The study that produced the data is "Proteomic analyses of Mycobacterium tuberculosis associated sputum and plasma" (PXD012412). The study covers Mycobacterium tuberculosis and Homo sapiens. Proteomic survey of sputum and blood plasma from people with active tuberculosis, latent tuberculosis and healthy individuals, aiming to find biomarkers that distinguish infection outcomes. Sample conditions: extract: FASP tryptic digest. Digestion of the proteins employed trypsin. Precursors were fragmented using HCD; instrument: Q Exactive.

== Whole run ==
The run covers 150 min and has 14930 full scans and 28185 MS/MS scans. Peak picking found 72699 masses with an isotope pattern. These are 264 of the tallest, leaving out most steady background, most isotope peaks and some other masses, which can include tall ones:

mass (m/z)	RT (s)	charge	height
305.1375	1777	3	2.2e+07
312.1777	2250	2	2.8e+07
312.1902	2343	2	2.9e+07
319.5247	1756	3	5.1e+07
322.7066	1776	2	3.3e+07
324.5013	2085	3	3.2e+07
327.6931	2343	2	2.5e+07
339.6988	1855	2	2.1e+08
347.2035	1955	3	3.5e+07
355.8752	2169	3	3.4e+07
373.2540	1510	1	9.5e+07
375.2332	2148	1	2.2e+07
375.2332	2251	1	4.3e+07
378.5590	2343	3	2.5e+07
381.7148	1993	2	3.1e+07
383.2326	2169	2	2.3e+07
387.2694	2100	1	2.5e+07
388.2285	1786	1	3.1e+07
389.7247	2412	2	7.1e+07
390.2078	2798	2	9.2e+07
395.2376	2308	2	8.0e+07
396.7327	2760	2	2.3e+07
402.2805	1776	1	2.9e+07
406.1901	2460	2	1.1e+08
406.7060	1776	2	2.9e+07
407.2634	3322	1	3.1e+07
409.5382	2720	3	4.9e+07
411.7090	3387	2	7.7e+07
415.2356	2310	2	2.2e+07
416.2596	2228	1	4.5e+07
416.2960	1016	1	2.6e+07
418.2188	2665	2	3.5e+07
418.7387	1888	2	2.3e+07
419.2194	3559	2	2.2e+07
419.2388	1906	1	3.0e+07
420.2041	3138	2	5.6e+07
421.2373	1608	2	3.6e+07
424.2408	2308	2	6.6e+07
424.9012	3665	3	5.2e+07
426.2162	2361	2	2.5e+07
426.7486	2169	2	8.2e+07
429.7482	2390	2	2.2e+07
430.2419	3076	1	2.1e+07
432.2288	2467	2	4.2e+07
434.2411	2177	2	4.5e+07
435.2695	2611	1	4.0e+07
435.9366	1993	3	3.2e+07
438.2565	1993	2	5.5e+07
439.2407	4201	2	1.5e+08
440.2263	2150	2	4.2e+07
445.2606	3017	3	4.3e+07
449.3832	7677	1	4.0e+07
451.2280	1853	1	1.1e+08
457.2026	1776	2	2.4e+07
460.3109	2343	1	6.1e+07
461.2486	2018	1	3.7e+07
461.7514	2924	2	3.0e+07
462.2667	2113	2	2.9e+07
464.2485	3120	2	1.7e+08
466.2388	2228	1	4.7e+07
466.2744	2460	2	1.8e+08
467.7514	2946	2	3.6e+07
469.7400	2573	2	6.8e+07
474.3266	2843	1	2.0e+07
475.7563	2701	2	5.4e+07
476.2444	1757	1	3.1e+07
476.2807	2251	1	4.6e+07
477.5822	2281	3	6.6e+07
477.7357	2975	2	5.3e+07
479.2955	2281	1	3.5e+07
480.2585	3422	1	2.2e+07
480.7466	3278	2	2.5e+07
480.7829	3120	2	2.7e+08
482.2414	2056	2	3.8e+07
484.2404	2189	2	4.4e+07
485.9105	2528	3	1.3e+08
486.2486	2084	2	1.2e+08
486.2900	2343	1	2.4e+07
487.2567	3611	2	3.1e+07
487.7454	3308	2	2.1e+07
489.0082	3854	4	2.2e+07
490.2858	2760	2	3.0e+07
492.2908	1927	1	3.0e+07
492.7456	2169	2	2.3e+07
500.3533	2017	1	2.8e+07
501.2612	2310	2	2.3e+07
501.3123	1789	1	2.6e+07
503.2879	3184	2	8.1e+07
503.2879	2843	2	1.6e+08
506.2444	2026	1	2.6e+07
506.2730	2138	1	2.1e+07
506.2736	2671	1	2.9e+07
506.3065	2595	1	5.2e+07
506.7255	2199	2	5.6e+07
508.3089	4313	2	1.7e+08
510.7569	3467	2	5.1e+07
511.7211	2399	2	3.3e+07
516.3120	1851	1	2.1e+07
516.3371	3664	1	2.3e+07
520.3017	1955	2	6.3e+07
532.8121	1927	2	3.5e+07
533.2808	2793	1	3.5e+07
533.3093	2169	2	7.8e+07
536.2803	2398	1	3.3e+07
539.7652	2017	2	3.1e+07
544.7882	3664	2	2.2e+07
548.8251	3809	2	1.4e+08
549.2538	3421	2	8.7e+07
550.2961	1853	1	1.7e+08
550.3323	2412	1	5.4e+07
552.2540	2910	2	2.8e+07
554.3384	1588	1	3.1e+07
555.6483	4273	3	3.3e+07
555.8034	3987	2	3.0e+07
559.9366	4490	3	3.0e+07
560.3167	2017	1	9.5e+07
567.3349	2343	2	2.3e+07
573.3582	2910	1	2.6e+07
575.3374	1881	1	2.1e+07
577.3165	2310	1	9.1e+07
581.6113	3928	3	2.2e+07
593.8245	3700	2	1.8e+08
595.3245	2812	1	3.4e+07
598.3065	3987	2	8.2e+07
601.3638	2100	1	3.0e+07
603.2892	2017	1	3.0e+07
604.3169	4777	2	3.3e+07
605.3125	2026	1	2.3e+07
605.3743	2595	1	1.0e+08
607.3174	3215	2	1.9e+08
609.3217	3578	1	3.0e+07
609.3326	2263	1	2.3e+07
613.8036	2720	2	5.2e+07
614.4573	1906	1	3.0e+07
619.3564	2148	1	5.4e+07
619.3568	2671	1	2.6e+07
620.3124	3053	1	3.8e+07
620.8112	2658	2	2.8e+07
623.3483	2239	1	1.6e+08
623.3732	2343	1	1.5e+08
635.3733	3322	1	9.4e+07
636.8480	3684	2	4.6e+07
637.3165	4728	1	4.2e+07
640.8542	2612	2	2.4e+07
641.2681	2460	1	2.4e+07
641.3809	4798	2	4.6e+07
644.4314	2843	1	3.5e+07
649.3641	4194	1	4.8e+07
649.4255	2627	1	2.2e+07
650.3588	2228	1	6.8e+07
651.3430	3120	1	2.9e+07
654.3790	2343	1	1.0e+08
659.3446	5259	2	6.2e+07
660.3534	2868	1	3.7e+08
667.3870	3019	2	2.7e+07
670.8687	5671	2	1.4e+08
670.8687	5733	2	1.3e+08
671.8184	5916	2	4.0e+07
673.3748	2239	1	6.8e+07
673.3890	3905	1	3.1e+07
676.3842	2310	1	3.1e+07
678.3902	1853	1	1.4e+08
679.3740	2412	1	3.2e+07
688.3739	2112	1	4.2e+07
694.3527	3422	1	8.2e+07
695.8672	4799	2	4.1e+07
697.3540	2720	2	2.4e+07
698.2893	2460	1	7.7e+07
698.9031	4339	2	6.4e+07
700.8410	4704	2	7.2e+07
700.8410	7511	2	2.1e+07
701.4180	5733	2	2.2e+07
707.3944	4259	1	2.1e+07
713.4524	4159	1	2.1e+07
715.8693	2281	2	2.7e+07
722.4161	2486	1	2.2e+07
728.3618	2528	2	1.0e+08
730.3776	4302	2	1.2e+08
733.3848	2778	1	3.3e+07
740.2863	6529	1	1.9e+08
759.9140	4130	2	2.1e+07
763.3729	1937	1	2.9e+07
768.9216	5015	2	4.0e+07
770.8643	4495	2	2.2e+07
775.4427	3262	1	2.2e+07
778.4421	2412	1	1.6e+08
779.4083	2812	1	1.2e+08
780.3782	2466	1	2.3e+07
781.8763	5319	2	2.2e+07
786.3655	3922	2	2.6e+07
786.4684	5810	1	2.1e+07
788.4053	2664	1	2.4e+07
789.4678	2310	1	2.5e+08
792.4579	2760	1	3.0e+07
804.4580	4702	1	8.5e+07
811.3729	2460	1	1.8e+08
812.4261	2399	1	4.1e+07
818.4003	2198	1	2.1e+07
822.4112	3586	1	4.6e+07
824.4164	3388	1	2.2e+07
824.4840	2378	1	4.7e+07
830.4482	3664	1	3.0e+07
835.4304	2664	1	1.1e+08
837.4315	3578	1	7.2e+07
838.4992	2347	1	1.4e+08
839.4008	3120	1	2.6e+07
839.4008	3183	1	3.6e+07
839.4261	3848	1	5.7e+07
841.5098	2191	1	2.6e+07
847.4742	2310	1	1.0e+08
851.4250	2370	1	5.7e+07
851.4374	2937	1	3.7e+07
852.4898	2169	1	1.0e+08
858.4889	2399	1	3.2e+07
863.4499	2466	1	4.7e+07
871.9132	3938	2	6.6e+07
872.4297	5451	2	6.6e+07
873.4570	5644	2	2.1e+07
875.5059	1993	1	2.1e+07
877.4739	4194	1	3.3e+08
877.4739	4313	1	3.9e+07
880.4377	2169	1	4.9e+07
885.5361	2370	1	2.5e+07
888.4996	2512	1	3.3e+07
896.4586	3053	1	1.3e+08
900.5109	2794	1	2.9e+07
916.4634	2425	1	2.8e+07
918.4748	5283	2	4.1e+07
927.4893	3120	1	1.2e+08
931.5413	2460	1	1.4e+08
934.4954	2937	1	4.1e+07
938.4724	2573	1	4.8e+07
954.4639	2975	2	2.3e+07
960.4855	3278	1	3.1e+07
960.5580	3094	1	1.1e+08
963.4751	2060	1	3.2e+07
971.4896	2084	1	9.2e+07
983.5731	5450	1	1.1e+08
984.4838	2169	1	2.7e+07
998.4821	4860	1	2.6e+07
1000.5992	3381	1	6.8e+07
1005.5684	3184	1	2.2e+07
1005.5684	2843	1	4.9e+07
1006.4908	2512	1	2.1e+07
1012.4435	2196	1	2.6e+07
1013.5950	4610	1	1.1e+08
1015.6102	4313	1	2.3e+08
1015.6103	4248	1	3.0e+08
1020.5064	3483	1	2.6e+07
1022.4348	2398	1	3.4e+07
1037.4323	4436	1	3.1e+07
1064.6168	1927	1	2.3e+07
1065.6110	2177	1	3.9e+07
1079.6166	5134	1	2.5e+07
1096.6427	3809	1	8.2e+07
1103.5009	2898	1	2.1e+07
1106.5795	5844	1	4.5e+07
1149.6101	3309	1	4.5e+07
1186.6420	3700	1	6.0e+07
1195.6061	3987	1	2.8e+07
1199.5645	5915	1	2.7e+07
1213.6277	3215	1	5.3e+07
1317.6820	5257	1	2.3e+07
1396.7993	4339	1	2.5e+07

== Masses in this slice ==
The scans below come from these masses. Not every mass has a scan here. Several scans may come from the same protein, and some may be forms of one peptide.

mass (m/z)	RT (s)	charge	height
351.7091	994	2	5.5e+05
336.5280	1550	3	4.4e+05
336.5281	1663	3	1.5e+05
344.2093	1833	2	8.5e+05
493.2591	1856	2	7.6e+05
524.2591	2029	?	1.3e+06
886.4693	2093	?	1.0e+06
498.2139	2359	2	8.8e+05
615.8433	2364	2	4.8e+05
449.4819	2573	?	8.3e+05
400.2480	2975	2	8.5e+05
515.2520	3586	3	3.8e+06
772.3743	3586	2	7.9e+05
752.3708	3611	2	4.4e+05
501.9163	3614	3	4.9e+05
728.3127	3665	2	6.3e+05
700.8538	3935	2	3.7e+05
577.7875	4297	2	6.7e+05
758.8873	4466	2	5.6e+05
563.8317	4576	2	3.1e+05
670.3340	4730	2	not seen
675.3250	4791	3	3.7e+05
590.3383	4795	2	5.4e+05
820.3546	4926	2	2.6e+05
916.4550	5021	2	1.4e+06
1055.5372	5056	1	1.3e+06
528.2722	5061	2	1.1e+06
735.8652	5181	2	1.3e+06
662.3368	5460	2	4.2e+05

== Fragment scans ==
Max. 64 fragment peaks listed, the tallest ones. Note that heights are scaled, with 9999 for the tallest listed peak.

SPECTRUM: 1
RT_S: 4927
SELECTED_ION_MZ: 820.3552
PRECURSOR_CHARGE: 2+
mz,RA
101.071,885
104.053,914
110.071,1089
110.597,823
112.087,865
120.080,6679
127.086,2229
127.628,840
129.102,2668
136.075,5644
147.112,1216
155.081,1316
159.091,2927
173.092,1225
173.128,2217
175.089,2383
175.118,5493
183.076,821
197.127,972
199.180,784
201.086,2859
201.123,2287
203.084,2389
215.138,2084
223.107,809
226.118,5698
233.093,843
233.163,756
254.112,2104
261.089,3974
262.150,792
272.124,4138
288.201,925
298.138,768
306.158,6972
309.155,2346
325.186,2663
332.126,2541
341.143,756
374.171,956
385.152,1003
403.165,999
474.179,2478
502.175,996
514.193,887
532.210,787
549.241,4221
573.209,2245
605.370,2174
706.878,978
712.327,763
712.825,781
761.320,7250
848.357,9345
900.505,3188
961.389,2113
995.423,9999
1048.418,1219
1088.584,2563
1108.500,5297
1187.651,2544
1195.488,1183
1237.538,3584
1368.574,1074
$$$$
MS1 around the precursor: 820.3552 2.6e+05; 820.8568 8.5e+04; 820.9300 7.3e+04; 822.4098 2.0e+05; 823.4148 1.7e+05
Fragment ions:
175.118 y1 +R
306.158 y2 +M
549.241 y4 +QD
761.320 y6 +PD
848.357 y7 +S
995.423 y8 +F
1108.500 y9 +L
1237.538 y10 +E
1368.574 y11 +M
201.086 b2 +EA
272.124 b3 +A
403.165 b4 +M
532.210 b5 +E
183.076 b2-18
254.112 b3-18
385.152 b4-18
514.193 b5-18
173.092 a2
175.089 int. AM-28
203.084 int. AM
233.093 int. ME-28
261.089 int. ME
332.126 int. AME
341.143 int. PDQ
374.171 int. MEL
101.071 imm. Q
104.053 imm. M
112.087 imm. R-17
120.080 imm. F
Candidates, best first:
1. EAAMELFSPDQDMR	99%

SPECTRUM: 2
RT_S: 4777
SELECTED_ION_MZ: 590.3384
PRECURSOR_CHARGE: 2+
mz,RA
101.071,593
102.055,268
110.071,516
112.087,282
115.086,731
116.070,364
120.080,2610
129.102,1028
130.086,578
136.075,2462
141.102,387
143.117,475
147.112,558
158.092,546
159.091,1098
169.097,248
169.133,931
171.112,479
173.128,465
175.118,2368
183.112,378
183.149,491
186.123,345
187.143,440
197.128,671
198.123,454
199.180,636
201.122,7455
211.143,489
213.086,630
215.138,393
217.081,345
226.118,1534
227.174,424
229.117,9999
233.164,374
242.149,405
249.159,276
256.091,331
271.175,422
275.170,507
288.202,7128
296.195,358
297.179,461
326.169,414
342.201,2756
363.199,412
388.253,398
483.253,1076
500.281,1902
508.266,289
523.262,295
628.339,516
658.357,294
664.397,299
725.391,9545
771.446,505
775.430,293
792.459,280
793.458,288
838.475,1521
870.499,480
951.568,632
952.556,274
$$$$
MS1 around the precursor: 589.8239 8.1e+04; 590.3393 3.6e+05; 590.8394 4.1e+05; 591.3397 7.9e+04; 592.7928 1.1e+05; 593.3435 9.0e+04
Fragment ions:
175.118 y1 +R
288.202 y2 +L
500.281 y4 +PD
628.339 y5 +Q
725.391 y6 +P
363.199 y6^2
838.475 y7 +L
229.117 b2 +DL
342.201 b3 +L
158.092 y1-17
271.175 y2-17
483.253 y4-17
201.122 a2
183.149 int. LP-28
198.123 int. PQ-28
199.180 int. LL-28
211.143 int. LP
213.086 int. PD
226.118 int. PQ
227.174 int. LL
326.169 int. PDL
101.071 imm. Q
112.087 imm. R-17
Candidates, best first:
1. DLLLPQPDLR	99%

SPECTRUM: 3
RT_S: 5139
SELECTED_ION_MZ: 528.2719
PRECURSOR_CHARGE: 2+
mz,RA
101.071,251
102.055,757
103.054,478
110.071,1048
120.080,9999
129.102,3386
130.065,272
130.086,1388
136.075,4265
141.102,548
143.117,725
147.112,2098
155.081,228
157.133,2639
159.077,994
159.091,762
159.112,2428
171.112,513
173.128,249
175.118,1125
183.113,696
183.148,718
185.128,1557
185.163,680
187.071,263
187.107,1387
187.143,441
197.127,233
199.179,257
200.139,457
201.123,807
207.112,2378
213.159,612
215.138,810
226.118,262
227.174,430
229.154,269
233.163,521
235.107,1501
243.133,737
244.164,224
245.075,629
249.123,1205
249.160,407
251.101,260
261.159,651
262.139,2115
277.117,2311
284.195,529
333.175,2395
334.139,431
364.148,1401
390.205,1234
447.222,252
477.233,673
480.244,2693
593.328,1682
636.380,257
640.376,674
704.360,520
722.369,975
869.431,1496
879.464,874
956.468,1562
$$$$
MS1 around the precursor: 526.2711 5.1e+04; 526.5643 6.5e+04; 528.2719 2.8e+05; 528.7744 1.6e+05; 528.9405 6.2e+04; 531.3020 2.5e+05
Fragment ions:
147.112 y1 +K
262.139 y2 +D
333.175 y3 +A
480.244 y4 +F
593.328 y5 +L
722.369 y6 +E
869.431 y7 +F
956.468 y8 +S
187.107 b2 +VS
129.102 y1-18
130.086 y1-17
704.360 y6-18
159.112 a2
159.077 int. AD-28
187.071 int. AD
207.112 int. SF-28
215.138 int. EL-28
233.163 int. LF-28
235.107 int. SF
243.133 int. EL
249.123 int. FE-28
261.159 int. LF
277.117 int. FE
334.139 int. FAD
364.148 int. SFE
447.222 int. LFAD
477.233 int. SFEL
102.055 imm. E
120.080 imm. F
Candidates, best first:
1. VSFELFADK	99%

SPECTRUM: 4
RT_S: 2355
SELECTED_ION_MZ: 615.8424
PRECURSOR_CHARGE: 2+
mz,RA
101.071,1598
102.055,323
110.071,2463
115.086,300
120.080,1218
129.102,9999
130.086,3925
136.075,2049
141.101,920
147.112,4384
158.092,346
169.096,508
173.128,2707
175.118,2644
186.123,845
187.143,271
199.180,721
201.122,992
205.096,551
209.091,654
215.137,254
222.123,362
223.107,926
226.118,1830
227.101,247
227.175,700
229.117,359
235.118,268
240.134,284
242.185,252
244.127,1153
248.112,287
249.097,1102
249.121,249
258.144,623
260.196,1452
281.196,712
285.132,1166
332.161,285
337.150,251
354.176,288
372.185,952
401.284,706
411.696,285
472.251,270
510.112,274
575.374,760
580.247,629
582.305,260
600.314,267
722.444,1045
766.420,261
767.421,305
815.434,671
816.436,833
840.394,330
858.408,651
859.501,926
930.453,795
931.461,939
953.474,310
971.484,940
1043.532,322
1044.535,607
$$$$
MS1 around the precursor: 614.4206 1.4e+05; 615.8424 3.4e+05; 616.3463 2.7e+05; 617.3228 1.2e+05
Fragment ions:
147.112 y1 +K
260.196 y2 +I
575.374 y5 +TTL
722.444 y6 +F
859.501 y7 +H
244.127 b2 +DK
372.185 b3 +Q
858.408 b7
971.484 b8 +L
129.102 y1-18
130.086 y1-17
242.185 y2-18
226.118 b2-18
227.101 b2-17
354.176 b3-18
840.394 b7-18
953.474 b8-18
101.071 imm. Q
110.071 imm. H
120.080 imm. F
Candidates, best first:
1. DKQHFTTLIK	99%

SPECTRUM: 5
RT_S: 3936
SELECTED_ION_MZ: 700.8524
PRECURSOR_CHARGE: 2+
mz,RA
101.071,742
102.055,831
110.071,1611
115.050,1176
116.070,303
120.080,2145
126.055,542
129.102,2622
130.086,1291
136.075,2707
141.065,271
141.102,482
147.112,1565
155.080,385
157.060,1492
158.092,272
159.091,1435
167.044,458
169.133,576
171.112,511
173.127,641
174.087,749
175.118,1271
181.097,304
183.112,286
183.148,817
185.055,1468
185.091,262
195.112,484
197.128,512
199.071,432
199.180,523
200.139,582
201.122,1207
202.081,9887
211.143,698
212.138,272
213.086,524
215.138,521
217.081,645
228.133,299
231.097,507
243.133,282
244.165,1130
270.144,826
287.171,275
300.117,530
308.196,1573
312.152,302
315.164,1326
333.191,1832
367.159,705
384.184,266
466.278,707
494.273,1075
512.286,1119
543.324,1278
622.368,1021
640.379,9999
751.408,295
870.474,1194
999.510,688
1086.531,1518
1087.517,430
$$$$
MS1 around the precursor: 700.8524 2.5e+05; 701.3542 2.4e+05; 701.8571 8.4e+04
Fragment ions:
147.112 y1 +K
333.191 y2 +W
543.324 y4 +PL
640.379 y5 +P
870.474 y7 +TE
999.510 y8 +E
1086.531 y9 +S
202.081 b2 +SN
315.164 b3 +L
129.102 y1-18
130.086 y1-17
751.408 y6-18
185.055 b2-17
384.184 b4-18
174.087 a2
287.171 a3
173.127 int. LS-28
183.112 int. LS-18
183.148 int. PL-28
195.112 int. PP
199.071 int. SE-18
200.139 int. NL-28
201.122 int. LS
211.143 int. PL
213.086 int. ET-18
217.081 int. SE
228.133 int. NL
231.097 int. ET
308.196 int. PPL
494.273 int. PPLW
102.055 imm. E
159.091 imm. W
Candidates, best first:
1. SNLSETEPPLWK	99%

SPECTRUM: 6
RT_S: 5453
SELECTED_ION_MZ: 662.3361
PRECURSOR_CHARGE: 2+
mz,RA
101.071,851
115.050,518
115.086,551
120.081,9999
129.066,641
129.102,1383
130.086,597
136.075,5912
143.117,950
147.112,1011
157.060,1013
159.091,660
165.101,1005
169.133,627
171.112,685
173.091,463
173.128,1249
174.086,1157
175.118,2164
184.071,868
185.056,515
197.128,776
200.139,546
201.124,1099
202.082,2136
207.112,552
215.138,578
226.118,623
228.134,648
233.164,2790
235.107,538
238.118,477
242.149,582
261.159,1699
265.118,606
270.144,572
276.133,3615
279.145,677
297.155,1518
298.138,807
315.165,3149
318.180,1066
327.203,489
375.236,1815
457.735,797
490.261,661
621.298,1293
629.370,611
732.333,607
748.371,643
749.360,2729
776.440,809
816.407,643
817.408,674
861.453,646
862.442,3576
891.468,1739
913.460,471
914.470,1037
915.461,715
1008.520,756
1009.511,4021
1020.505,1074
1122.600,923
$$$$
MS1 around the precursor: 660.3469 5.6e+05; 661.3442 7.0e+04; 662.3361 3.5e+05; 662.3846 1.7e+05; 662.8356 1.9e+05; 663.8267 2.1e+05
Fragment ions:
147.112 y1 +K
261.159 y2 +N
861.453 y7
1008.520 y8 +F
202.082 b2 +NS
315.165 b3 +L
129.102 y1-18
130.086 y1-17
184.071 b2-18
185.056 b2-17
297.155 b3-18
298.138 b3-17
174.086 a2
101.071 imm. Q
120.081 imm. F
Candidates, best first:
1. NSLFQQGMRNK with an M+1 precursor	98%

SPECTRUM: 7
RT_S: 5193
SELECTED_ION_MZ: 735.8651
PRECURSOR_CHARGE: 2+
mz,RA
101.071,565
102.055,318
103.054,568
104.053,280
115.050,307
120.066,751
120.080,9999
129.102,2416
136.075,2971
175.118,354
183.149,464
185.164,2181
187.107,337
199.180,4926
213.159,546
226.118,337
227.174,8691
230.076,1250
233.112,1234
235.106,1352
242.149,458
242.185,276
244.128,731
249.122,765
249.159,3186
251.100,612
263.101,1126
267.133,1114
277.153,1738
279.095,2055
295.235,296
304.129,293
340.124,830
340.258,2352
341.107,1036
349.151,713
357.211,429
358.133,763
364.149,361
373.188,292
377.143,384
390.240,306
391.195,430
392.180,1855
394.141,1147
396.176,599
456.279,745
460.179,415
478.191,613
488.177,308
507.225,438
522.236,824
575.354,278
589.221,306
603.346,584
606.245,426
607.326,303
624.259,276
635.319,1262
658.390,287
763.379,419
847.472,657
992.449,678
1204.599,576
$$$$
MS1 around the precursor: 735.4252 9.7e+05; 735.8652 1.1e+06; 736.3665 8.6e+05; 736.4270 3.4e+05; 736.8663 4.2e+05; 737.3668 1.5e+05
Fragment ions:
120.066 y1 +T
267.133 y2 +F
624.259 y6
213.159 b2 +VI
456.279 b4 +KD
603.346 b5 +F
847.472 b7 +MI
1204.599 b11
102.055 y1-18
249.122 y2-18
364.149 y3-18
478.191 y5-18
606.245 y6-18
185.164 a2
575.354 a5
230.076 int. GGD
357.211 int. IKD
358.133 int. QGGD
373.188 int. MIQ
377.143 int. GGDF
391.195 int. KDF
394.141 int. DFM
507.225 int. DFMI
522.236 int. KDFM
101.071 imm. Q
104.053 imm. M
120.080 imm. F
Candidates, best first:
1. VIKDFMIQGGDFT	90%

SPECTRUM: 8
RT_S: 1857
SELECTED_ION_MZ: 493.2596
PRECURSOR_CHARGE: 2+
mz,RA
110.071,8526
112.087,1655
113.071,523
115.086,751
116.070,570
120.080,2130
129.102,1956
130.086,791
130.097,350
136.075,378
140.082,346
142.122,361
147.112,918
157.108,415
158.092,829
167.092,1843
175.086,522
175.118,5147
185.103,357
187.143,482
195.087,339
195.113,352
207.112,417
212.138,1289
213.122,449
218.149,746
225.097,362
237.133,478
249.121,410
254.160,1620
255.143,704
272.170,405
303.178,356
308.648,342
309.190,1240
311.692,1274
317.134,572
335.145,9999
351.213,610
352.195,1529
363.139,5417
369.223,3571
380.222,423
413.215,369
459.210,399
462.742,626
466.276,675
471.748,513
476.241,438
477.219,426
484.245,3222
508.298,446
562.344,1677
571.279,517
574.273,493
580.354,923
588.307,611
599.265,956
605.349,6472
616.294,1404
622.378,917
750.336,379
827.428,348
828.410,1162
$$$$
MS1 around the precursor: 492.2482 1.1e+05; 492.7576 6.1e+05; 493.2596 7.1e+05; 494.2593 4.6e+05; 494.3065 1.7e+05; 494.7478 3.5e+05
Fragment ions:
175.118 y1 +R
272.170 y2 +P
369.223 y3 +P
466.276 y4 +P
616.294 b6
308.648 b6^2
157.108 y1-18
158.092 y1-17
254.160 y2-18
255.143 y2-17
351.213 y3-18
352.195 y3-17
599.265 b6-17
484.245 p-17^2
112.087 imm. R-17
Candidates, best first:
1. KSSSEPPPR with an M+1 precursor	95%

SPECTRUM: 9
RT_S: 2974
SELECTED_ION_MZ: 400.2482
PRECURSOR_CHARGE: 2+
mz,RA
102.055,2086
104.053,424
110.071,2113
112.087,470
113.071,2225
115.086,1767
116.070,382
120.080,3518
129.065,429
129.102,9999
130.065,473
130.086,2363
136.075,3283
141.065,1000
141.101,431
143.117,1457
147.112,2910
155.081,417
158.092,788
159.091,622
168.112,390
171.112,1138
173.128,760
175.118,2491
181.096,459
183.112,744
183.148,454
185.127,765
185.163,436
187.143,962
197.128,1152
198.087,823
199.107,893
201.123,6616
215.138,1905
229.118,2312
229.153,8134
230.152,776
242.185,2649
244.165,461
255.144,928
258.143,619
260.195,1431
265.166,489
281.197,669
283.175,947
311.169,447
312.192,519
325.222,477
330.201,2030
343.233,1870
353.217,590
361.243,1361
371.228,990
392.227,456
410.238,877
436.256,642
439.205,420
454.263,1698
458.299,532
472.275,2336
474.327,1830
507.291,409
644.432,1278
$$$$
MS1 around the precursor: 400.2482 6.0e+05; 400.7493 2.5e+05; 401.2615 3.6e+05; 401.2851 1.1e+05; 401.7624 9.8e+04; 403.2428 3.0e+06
Fragment ions:
229.153 y2 +PL
330.201 y3 +T
458.299 y4 +K
229.118 b2 +VE
312.192 y3-18
201.123 a2
325.222 int. LKT-18
343.233 int. LKT
353.217 int. ELK-18
371.228 int. ELK
472.275 int. ELKT
102.055 imm. E
Candidates, best first:
1. VELKTPL	70%
2. VLEPTLK	5%

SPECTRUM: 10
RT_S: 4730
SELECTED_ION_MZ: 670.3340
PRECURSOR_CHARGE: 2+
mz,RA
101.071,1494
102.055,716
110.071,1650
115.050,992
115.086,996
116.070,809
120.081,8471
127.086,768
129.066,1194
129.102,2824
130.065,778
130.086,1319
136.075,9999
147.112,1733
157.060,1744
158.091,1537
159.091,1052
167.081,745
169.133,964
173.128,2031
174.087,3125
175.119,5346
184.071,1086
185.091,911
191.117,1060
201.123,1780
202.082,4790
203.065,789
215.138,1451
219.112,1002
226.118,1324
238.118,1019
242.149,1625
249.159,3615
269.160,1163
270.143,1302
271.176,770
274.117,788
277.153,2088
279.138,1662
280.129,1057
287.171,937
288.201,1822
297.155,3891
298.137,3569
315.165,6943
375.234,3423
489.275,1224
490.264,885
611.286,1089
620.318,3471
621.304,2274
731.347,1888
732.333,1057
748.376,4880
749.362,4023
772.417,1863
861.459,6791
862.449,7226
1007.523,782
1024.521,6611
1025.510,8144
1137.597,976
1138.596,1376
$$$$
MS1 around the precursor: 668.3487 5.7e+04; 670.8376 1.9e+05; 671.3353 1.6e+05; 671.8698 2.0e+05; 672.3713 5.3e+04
Fragment ions:
147.112 y1 +K
621.304 y5
749.362 y6 +Q
1137.597 y9 +LFQ
202.082 b2 +NS
315.165 b3 +L
129.102 y1-18
130.086 y1-17
732.333 y6-17
184.071 b2-18
297.155 b3-18
298.137 b3-17
174.087 a2
287.171 a3
101.071 imm. Q
120.081 imm. F
1138.596 y9 isotope
Candidates, best first:
1. NSLFQQGM(+15.99)RNK with an M+1 precursor	99%

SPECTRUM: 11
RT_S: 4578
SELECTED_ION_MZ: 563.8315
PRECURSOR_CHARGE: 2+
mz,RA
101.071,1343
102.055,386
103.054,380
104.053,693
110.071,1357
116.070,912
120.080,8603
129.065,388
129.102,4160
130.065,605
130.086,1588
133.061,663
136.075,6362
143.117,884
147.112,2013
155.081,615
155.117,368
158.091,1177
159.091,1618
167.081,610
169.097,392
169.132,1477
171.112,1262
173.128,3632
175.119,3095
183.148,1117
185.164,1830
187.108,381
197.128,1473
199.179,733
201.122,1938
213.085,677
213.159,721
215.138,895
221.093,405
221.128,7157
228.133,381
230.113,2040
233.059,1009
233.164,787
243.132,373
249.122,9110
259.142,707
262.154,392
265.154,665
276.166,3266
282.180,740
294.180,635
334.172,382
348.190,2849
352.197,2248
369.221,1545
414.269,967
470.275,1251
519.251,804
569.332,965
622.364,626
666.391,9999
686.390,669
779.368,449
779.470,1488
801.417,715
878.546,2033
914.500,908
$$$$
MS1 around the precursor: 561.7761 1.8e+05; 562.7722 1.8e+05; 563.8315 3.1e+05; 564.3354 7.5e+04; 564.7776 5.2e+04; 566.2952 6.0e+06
Fragment ions:
175.119 y1 +R
369.221 y3 +PP
470.275 y4 +T
569.332 y5 +V
666.391 y6 +P
779.470 y7 +L
878.546 y8 +V
249.122 b2 +TF
348.190 b3 +V
158.091 y1-17
352.197 y3-17
276.166 y5-18^2
221.128 a2
169.132 int. PV-28
173.128 int. VT-28
185.164 int. VL-28
197.128 int. PV
201.122 int. VT
213.159 int. VL
120.080 imm. F
Candidates, best first:
1. TFVLPVTPPR	99%

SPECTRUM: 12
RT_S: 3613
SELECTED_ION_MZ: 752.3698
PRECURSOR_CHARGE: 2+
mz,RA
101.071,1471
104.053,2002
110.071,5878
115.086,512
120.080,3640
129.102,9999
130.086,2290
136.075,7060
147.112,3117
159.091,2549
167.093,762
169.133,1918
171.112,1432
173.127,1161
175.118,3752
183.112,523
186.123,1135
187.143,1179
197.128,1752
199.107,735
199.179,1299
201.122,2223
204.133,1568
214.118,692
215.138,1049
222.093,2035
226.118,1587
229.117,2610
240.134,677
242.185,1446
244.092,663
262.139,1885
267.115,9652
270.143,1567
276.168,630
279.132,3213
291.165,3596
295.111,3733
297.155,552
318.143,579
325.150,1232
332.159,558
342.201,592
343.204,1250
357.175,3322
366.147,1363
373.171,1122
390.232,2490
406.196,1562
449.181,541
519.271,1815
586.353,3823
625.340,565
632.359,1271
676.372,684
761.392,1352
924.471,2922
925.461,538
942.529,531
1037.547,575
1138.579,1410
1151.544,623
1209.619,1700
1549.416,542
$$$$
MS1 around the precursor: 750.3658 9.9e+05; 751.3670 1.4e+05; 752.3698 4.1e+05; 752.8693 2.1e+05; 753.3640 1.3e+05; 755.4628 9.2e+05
Fragment ions:
147.112 y1 +K
262.139 y2 +D
519.271 y4 +KE
632.359 y5 +L
761.392 y6 +E
924.471 y7 +Y
1037.547 y8 +I
1138.579 y9 +T
1209.619 y10 +A
295.111 b2 +MY
366.147 b3 +A
129.102 y1-18
130.086 y1-17
373.171 y3-18
449.181 b4-18
267.115 a2
406.196 int. IYE
104.053 imm. M
136.075 imm. Y
Candidates, best first:
1. MYATIYELKEDK	99%

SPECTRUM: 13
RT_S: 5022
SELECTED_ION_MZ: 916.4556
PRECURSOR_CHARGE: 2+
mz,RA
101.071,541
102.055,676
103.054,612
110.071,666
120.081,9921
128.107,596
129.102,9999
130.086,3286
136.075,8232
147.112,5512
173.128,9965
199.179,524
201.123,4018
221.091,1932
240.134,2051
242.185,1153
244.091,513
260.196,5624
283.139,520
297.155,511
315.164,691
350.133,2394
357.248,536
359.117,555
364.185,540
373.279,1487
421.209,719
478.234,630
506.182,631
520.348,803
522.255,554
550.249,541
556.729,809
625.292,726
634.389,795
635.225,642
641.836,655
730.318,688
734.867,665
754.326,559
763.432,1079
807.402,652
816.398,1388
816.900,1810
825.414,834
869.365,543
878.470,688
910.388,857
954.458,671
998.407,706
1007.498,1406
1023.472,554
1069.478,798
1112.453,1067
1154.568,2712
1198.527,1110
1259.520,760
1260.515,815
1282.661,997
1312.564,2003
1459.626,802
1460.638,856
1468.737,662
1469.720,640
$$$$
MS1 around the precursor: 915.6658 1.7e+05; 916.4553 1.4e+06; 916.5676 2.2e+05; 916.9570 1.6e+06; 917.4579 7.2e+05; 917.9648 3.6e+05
Fragment ions:
147.112 y1 +K
260.196 y2 +L
373.279 y3 +I
520.348 y4 +F
634.389 y5 +N
763.432 y6 +E
1007.498 y8 +ED
1154.568 y9 +F
1282.661 y10 +K
641.836 y10^2
1468.737 y12 +GE
734.867 y12^2
816.398 y13^2 +Y
201.123 b2 +SI
364.185 b3 +Y
421.209 b4 +G
550.249 b5 +E
825.414 b7 +KF
954.458 b8 +E
1069.478 b9 +D
1198.527 b10 +E
1312.564 b11 +N
1459.626 b12 +F
730.318 b12^2
129.102 y1-18
130.086 y1-17
242.185 y2-18
807.402 b7-18
173.128 a2
522.255 a5
221.091 int. YG
244.091 int. EN
297.155 int. GEK-18
315.164 int. GEK
350.133 int. YGE
359.117 int. DEN
506.182 int. DENF
102.055 imm. E
120.081 imm. F
136.075 imm. Y
816.900 y13^2 isotope
1460.638 b12 isotope
Candidates, best first:
1. SIYGEKFEDENFILK	99%

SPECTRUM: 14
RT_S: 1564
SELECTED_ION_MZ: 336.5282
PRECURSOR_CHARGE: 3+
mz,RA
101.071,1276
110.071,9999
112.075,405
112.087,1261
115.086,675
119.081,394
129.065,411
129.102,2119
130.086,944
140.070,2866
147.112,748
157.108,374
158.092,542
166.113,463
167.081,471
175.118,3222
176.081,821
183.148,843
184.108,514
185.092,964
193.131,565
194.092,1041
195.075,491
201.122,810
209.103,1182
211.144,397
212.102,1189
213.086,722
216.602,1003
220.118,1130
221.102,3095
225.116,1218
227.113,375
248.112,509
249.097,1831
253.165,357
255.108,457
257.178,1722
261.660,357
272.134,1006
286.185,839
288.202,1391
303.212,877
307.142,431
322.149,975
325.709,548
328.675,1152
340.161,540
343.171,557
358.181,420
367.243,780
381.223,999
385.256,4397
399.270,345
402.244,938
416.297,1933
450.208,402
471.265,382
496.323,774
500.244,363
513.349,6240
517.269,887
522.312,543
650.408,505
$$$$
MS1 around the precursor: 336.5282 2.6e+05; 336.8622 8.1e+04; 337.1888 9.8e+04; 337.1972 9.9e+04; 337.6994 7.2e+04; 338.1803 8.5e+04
Fragment ions:
147.112 y1 +K
303.212 y2 +R
416.297 y3 +I
513.349 y4 +P
257.178 y4^2
650.408 y5 +H
325.709 y5^2
129.102 y1-18
130.086 y1-17
286.185 y2-17
399.270 y3-17
496.323 y4-17
381.223 y6-17^2
212.102 b2-18
213.086 b2-17
340.161 b3-18
101.071 a1
367.243 int. PIR
110.071 imm. H
112.087 imm. R-17
Candidates, best first:
1. QTQHPIRK	99%

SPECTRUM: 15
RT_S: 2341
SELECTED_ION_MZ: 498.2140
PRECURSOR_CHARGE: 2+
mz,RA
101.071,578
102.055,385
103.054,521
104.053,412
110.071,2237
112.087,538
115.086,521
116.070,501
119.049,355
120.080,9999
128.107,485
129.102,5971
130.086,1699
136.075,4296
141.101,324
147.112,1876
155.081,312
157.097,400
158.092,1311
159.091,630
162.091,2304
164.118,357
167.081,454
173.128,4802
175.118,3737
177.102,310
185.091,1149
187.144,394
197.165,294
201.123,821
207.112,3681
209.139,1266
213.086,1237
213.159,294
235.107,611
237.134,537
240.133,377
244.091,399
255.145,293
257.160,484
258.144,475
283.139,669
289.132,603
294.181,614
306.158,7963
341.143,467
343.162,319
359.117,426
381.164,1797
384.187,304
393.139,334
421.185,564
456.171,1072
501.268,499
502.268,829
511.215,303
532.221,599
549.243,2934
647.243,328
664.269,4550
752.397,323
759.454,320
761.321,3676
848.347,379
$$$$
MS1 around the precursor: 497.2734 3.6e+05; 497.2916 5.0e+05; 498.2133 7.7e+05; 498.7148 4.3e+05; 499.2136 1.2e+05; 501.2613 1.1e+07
Relative to scan 1, this peptide measures about 644.28 Da lighter. Shared peaks include scan 1's y1, y2, y4, y6 and y7.
Fragment ions:
175.118 y1 +R
306.158 y2 +M
421.185 y3 +D
549.243 y4 +Q
664.269 y5 +D
761.321 y6 +P
381.164 y6^2
848.347 y7 +S
235.107 b2 +FS
158.092 y1-17
289.132 y2-17
532.221 y4-17
647.243 y5-17
207.112 a2
157.097 int. SP-28
167.081 int. SP-18
185.091 int. SP
213.086 int. PD
244.091 int. DQ
341.143 int. PDQ
359.117 int. DQD
456.171 int. PDQD
101.071 imm. Q
104.053 imm. M
112.087 imm. R-17
120.080 imm. F
Candidates, best first:
1. FSPDQDMR	99%

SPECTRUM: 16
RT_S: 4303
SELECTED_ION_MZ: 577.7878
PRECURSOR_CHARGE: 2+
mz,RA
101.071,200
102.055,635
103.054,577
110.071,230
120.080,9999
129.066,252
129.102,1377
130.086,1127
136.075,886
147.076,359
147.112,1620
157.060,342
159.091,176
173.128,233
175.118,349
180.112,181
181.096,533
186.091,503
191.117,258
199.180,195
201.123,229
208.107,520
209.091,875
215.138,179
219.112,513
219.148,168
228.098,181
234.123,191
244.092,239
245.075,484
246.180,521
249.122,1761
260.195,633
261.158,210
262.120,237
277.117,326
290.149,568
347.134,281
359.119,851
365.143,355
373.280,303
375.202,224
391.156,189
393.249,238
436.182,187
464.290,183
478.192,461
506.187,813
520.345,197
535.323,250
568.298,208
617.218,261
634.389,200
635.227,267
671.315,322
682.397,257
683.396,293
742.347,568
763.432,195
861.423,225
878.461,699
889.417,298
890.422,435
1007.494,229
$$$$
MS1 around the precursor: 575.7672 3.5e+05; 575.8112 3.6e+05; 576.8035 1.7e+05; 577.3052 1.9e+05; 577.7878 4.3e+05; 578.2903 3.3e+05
Against scan 13, this peptide measures about 677.34 Da lighter. Recurring here: that scan's y1, y2, y3, y4, y5, y6 and y8. Moved by the same mass: scan 13's b8 to 277.117 (b2 here), b11 to 635.227 (b5 here).
Fragment ions:
147.112 y1 +K
260.195 y2 +L
373.280 y3 +I
520.345 y4 +F
634.389 y5 +N
763.432 y6 +E
878.461 y7 +D
1007.494 y8 +E
277.117 b2 +FE
635.227 b5 +DEN
129.102 y1-18
130.086 y1-17
861.423 y7-17
617.218 b5-18
249.122 a2
234.123 int. NF-28
244.092 int. EN
245.075 int. ED
261.158 int. FI
262.120 int. NF
359.119 int. DEN
375.202 int. NFI
506.187 int. DENF
102.055 imm. E
120.080 imm. F
Candidates, best first:
1. FEDENFILK	99%

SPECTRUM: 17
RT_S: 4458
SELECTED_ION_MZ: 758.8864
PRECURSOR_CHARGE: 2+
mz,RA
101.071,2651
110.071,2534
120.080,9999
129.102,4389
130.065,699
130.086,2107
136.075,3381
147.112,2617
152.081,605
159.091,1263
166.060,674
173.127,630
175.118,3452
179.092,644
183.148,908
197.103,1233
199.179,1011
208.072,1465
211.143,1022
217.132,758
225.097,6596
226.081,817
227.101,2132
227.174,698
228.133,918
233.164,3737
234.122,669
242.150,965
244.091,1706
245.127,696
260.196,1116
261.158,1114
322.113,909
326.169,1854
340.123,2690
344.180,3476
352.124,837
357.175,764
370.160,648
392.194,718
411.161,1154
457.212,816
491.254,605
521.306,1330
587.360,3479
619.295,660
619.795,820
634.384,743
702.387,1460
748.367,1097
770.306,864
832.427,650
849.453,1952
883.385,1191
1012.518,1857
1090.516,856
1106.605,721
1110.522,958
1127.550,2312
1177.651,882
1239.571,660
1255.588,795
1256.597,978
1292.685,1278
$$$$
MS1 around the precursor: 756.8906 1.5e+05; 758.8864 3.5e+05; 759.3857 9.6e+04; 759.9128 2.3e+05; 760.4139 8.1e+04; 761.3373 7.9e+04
Fragment ions:
147.112 y1 +K
260.196 y2 +I
521.306 y4 +NF
634.384 y5 +I
1106.605 y10
1177.651 y11 +A
1292.685 y12 +D
225.097 b2 +SH
340.123 b3 +D
411.161 b4 +A
770.306 b8
883.385 b9 +L
1110.522 b11 +IN
129.102 y1-18
130.086 y1-17
322.113 b3-18
1239.571 b12-18
197.103 a2
110.071 imm. H
120.080 imm. F
Candidates, best first:
1. SHDASTNGLINFIK	99%

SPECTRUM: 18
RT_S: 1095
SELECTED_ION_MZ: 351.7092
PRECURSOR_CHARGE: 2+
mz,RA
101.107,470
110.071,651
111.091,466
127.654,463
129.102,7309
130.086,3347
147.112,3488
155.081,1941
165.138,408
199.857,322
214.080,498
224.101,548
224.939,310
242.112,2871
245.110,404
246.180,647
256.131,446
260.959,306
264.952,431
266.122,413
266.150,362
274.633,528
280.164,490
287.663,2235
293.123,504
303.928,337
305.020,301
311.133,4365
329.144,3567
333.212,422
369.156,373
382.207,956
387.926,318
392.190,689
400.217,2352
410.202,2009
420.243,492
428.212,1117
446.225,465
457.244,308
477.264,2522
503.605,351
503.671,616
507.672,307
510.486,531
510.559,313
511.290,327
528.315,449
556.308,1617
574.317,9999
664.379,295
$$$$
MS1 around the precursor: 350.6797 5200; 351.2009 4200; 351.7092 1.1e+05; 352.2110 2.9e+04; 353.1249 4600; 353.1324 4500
Fragment ions:
147.112 y1 +K
246.180 y2 +V
333.212 y3 +S
420.243 y4 +S
477.264 y5 +G
574.317 y6 +P
287.663 y6^2
556.308 b6
129.102 y1-18
130.086 y1-17
266.150 b3-17
101.107 a1
528.315 a6
224.101 int. PGS-18
242.112 int. PGS
329.144 int. PGSS
428.212 int. PGSSV
Candidates, best first:
1. KPGSSVK	99%

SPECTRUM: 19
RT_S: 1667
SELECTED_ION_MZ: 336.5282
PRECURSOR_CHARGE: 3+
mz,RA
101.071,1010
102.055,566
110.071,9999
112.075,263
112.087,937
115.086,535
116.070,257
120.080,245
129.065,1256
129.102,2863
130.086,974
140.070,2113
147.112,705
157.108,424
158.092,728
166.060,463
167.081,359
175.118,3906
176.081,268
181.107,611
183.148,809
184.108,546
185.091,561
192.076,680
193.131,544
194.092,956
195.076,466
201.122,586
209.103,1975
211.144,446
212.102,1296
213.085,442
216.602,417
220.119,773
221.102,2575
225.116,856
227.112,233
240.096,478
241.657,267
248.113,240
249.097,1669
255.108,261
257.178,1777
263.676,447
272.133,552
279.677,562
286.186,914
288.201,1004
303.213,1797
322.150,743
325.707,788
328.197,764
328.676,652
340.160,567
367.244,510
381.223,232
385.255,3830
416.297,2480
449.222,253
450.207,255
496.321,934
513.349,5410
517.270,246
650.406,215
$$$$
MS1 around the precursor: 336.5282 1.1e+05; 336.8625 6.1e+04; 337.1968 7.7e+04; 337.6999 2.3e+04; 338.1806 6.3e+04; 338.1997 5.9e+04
The same precursor as scan 14, but 2 min later. Shared peaks include scan 14's y1, y2, y3, y4, y4^2, y5 and y5^2.
Fragment ions:
147.112 y1 +K
303.213 y2 +R
416.297 y3 +I
513.349 y4 +P
257.178 y4^2
650.406 y5 +H
325.707 y5^2
129.102 y1-18
130.086 y1-17
286.186 y2-17
496.321 y4-17
381.223 y6-17^2
212.102 b2-18
213.085 b2-17
340.160 b3-18
101.071 a1
183.148 int. PI-28
211.144 int. PI
367.244 int. PIR
110.071 imm. H
112.087 imm. R-17
Candidates, best first:
1. QTQHPIRK	99%

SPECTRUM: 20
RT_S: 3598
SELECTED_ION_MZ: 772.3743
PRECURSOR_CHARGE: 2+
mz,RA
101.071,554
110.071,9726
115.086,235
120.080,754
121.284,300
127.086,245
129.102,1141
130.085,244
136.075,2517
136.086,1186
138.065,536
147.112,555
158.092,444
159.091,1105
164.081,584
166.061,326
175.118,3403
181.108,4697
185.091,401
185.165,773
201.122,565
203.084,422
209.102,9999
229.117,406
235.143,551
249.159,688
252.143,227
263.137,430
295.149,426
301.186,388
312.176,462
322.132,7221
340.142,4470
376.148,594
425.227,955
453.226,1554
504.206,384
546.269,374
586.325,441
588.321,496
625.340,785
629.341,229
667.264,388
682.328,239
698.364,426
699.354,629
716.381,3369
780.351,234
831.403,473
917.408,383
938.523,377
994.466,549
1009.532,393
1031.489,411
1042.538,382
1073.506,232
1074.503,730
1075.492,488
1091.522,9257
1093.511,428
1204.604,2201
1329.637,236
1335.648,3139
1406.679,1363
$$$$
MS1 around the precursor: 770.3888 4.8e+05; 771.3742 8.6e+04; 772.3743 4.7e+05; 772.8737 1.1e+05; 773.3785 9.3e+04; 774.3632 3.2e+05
Fragment ions:
175.118 y1 +R
312.176 y2 +H
588.321 y4 +YL
716.381 y5 +Q
831.403 y6 +D
994.466 y7 +Y
1091.522 y8 +P
546.269 y8^2
1204.604 y9 +L
1335.648 y10 +M
1406.679 y11 +A
209.102 b2 +HA
340.142 b3 +M
453.226 b4 +L
158.092 y1-17
295.149 y2-17
699.354 y5-17
1073.506 y8-18
1074.503 y8-17
322.132 b3-18
181.108 a2
203.084 int. AM
376.148 int. PYD
504.206 int. PYDQ
780.351 int. PYDQYL
101.071 imm. Q
110.071 imm. H
136.075 imm. Y
Candidates, best first:
1. HAMLPYDQYLHR	99%

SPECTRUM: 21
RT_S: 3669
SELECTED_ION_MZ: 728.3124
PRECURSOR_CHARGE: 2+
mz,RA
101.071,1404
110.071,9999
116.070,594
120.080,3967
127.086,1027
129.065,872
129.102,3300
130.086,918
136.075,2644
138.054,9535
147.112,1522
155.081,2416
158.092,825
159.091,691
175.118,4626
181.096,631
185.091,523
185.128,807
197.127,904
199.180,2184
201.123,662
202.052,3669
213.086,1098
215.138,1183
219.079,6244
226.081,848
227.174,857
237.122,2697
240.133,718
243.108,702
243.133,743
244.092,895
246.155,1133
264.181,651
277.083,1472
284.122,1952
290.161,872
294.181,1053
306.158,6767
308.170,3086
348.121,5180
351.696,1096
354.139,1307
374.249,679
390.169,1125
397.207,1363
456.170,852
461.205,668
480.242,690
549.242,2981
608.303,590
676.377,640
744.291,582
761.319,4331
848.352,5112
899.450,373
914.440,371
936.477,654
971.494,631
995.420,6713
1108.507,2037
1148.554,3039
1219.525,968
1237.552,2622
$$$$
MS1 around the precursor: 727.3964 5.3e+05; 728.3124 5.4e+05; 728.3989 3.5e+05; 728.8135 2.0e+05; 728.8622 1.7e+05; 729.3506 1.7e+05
Relative to scan 1, the neutral mass is about 184.09 Da lighter. Recurring here: scan 1's y1, y2, y4, y6, y7, y8, y9 and y10. Shifted by that mass: scan 1's b4 to 219.079 (b2 here), b5 to 348.121 (b3 here).
Fragment ions:
175.118 y1 +R
306.158 y2 +M
549.242 y4 +QD
761.319 y6 +PD
848.352 y7 +S
995.420 y8 +F
1108.507 y9 +L
1237.552 y10 +E
219.079 b2 +AM(+15.99)
348.121 b3 +E
461.205 b4 +L
158.092 y1-17
744.291 y6-17
1219.525 y10-18
155.081 b2-64
284.122 b3-64
397.207 b4-64
185.091 int. SP
213.086 int. PD
215.138 int. EL-28
243.133 int. EL
244.092 int. DQ
277.083 int. M(+15.99)E
390.169 int. M(+15.99)EL
456.170 int. PDQD
101.071 imm. Q
120.080 imm. F
Candidates, best first:
1. AM(+15.99)ELFSPDQDMR	99%

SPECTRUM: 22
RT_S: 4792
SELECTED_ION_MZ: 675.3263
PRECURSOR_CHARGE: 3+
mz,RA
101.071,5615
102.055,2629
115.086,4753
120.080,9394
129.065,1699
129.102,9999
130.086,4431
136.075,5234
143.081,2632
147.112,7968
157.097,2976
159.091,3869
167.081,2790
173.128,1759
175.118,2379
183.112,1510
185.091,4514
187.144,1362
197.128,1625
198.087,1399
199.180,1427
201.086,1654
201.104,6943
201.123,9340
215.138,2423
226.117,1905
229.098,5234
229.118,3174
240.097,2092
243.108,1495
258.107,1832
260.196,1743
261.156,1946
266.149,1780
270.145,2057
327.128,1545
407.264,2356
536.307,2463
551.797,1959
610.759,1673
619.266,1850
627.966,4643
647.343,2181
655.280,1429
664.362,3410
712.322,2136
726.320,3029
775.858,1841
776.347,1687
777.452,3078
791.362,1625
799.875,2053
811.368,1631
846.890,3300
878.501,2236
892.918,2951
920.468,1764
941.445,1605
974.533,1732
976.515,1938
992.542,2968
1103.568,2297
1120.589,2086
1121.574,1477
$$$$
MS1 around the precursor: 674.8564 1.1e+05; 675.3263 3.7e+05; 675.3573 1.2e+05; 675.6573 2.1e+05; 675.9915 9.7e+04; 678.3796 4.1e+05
Fragment ions:
147.112 y1 +K
261.156 y2 +N
619.266 y11^2
799.875 y14^2 +TLF
892.918 y16^2 +SV
941.445 y17^2 +P
627.966 y17^3
143.081 b2 +AA
129.102 y1-18
130.086 y1-17
610.759 y11-17^2
791.362 y14-17^2
115.086 a2
101.071 imm. Q
102.055 imm. E
120.080 imm. F
Candidates, best first:
1. AAPSVTLFPPSSEELQANK and a potassium ion in place of a proton (+37.956 Da), position not fixed by the fragments	30%

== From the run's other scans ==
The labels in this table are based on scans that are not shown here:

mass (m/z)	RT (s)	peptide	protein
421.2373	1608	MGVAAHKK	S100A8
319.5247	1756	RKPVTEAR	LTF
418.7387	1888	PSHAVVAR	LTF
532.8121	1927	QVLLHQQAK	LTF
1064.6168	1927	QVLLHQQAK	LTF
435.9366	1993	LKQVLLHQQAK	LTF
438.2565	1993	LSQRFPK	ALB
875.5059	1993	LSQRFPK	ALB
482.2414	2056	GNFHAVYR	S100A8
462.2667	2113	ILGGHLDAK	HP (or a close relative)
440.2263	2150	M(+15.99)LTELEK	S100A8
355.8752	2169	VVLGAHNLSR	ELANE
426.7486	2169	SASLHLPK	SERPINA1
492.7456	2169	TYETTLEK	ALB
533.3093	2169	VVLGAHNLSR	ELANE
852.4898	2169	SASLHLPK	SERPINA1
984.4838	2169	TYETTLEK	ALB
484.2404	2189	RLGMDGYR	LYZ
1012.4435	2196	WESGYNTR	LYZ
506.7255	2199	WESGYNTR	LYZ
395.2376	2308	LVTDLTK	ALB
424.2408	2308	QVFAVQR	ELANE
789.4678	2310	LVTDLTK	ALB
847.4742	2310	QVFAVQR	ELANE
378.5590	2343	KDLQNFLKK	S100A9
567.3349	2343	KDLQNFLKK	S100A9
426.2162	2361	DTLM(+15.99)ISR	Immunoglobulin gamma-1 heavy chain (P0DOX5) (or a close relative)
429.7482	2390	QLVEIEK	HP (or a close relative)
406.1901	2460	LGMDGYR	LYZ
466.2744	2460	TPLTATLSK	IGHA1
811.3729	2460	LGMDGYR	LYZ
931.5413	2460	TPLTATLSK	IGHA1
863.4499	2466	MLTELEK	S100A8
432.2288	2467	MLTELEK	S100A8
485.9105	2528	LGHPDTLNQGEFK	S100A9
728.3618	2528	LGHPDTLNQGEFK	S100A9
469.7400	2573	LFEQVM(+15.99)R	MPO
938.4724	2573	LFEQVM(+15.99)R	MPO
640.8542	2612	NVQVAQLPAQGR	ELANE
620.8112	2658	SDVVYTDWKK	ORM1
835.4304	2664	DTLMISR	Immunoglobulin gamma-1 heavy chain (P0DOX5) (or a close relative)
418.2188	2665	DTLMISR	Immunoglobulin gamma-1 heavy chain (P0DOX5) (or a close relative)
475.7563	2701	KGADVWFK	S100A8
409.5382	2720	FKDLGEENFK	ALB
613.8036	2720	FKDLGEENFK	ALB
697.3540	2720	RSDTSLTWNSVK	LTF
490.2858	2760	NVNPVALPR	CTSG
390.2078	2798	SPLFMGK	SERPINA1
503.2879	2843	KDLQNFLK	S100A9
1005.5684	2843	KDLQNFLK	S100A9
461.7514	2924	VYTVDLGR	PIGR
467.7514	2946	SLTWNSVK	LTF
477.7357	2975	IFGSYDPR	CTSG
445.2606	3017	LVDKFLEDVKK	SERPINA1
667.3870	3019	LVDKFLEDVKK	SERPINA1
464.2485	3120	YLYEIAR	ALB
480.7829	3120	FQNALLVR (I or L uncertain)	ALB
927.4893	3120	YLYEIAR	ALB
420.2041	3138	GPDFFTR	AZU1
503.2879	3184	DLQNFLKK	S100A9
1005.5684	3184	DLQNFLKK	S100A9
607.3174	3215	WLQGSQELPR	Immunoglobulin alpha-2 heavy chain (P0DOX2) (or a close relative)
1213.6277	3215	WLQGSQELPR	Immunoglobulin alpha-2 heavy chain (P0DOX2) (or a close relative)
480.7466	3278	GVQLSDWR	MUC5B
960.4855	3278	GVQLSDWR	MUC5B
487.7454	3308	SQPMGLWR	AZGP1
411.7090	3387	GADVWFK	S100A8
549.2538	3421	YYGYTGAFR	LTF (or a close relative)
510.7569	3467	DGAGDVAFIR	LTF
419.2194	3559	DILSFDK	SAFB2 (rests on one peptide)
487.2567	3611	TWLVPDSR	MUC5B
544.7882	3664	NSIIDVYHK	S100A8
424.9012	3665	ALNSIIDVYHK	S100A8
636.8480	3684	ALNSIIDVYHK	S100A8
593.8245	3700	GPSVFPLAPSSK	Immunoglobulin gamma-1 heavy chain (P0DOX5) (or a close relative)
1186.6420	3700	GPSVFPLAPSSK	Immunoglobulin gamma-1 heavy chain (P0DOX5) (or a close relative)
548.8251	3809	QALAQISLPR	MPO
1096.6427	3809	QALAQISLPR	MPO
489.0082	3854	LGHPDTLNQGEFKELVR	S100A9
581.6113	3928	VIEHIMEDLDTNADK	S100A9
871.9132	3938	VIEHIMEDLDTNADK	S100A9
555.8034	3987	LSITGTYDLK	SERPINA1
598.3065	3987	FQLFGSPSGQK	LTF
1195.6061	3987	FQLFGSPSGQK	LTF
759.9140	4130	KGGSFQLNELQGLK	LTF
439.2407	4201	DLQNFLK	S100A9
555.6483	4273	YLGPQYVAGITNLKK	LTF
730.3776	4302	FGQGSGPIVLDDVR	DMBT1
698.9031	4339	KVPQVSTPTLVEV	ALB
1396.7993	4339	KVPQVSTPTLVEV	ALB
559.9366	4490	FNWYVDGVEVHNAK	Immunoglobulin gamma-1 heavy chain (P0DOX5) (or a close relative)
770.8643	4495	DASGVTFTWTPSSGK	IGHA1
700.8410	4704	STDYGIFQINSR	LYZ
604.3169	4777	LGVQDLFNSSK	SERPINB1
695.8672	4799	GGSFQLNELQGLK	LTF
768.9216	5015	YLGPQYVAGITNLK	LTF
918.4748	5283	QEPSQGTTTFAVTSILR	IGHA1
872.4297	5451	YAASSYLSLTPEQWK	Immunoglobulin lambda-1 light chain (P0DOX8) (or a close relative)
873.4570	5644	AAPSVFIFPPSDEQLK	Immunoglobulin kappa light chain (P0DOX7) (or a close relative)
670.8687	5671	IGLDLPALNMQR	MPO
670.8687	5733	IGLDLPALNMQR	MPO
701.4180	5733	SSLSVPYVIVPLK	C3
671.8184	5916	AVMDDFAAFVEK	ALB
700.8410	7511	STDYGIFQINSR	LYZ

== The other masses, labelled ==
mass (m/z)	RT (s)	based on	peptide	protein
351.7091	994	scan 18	KPGSSVK	IGHV1-69D (or a close relative)
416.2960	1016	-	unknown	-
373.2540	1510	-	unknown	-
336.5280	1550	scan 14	QTQHPIRK	GPI
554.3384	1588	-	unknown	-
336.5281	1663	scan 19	QTQHPIRK	GPI
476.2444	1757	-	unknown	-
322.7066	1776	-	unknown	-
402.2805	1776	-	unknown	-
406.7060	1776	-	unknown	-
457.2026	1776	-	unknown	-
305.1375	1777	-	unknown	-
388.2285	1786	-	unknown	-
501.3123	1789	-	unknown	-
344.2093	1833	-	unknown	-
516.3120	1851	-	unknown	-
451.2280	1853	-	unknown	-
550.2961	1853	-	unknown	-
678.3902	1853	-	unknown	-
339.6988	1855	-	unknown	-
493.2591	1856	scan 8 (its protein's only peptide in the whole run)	KSSSEPPPR with an M+1 precursor	KMT2A (rests on one peptide)
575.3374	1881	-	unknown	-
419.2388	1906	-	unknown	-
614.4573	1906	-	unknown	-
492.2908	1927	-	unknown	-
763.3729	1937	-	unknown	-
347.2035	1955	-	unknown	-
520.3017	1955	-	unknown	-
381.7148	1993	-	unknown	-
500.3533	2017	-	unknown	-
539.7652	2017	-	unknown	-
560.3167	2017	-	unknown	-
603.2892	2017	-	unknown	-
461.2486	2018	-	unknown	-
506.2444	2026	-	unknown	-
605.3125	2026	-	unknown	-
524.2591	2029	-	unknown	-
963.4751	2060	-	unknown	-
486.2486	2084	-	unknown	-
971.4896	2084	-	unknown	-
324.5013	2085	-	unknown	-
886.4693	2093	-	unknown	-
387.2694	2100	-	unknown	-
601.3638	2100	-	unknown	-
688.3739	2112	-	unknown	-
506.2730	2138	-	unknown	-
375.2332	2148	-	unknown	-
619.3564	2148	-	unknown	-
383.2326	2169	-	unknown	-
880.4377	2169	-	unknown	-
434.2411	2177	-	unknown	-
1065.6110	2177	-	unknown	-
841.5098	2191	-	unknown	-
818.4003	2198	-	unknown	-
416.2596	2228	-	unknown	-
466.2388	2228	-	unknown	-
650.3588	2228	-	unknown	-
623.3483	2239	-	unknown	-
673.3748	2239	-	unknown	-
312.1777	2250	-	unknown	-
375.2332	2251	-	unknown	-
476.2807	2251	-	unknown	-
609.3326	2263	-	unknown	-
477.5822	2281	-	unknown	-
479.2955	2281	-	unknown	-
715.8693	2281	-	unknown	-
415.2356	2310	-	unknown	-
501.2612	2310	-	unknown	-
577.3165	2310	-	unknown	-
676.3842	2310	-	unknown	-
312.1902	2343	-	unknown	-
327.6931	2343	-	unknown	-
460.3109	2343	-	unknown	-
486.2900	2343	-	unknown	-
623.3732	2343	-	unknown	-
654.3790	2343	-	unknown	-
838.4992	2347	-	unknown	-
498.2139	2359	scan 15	FSPDQDMR	SCGB1A1
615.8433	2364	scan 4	DKQHFTTLIK	CHI3L1
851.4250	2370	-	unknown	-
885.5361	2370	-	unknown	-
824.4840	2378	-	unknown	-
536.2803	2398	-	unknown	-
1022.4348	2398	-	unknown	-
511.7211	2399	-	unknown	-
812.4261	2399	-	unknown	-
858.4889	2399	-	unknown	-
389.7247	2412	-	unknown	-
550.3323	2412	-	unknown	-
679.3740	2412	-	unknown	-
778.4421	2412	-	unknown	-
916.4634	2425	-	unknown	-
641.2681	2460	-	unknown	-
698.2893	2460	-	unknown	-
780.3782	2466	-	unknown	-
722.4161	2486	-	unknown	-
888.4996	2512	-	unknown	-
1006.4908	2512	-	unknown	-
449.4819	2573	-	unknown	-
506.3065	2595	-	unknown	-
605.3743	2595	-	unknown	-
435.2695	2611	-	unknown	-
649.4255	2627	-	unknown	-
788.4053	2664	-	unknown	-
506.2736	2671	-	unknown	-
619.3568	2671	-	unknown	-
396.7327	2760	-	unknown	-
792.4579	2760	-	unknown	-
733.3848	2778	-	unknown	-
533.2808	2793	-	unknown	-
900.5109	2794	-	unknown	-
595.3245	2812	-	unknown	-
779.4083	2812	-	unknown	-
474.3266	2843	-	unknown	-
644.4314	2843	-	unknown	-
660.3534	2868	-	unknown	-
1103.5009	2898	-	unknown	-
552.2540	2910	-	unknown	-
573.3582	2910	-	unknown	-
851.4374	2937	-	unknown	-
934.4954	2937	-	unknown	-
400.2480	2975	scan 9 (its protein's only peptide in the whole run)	VELKTPL (uncertain)	IGHG3, if the peptide is right (rests on one peptide)
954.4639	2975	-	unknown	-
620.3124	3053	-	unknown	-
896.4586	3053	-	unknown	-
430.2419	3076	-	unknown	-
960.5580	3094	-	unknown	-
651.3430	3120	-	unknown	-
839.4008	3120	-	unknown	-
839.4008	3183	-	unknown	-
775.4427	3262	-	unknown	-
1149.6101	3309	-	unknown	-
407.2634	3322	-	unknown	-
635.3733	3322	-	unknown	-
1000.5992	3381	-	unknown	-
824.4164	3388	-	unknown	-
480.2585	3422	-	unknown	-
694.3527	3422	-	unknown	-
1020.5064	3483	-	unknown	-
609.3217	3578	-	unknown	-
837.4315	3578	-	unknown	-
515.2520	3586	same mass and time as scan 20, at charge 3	HAMLPYDQYLHR	GPI
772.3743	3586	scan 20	HAMLPYDQYLHR	GPI
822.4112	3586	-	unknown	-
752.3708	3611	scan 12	MYATIYELKEDK	LCN2
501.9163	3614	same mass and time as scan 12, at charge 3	MYATIYELKEDK	LCN2
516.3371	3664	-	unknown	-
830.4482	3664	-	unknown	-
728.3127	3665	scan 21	AM(+15.99)ELFSPDQDMR	SCGB1A1
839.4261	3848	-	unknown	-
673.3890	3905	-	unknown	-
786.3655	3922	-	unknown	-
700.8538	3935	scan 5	SNLSETEPPLWK	LEG1
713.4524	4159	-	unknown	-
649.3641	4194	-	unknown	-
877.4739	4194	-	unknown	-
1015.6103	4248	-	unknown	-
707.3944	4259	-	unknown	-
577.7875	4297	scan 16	FEDENFILK	PPIA
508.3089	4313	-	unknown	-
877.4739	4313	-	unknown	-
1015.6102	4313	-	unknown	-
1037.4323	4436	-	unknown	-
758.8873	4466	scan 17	SHDASTNGLINFIK	GPI
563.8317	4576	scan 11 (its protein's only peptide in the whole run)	TFVLPVTPPR	ICAM3 (rests on one peptide)
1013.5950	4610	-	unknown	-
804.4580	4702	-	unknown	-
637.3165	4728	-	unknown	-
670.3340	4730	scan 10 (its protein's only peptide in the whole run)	NSLFQQGM(+15.99)RNK with an M+1 precursor	ATP1A4 (rests on one peptide)
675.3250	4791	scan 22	AAPSVTLFPPSSEELQANK + a potassium ion in place of a proton (+37.956 Da) (site open) (only a guess)	IGLC2 (or a close relative), if the peptide is right
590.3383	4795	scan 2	DLLLPQPDLR	LRG1
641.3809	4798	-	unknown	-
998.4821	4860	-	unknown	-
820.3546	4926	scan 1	EAAMELFSPDQDMR	SCGB1A1
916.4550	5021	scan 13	SIYGEKFEDENFILK	PPIA
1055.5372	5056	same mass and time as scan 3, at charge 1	VSFELFADK	PPIA
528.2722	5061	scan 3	VSFELFADK	PPIA
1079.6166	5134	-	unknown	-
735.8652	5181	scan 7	VIKDFMIQGGDFT	PPIB
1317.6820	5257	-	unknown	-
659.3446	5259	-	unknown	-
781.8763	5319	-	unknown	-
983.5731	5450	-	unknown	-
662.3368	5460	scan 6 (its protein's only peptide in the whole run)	NSLFQQGMRNK with an M+1 precursor	ATP1A4 (rests on one peptide)
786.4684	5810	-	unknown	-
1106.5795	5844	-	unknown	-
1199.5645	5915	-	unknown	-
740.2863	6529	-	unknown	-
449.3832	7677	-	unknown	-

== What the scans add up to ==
- Scans 1, 15 and 21: 3 peptides of Uteroglobin (SCGB1A1, P11684). These scans cover residues 43-56 of its 91 residues.
- Scans 3, 13 and 16: 3 peptides of Peptidyl-prolyl cis-trans isomerase A (PPIA, P62937). These scans cover residues 20-28 and 77-91 of its 165 residues.
- Scans 14, 17, 19 and 20: 3 peptides of Glucose-6-phosphate isomerase (GPI, P06744). These scans cover residues 336-347, 411-418 and 537-550 of its 558 residues.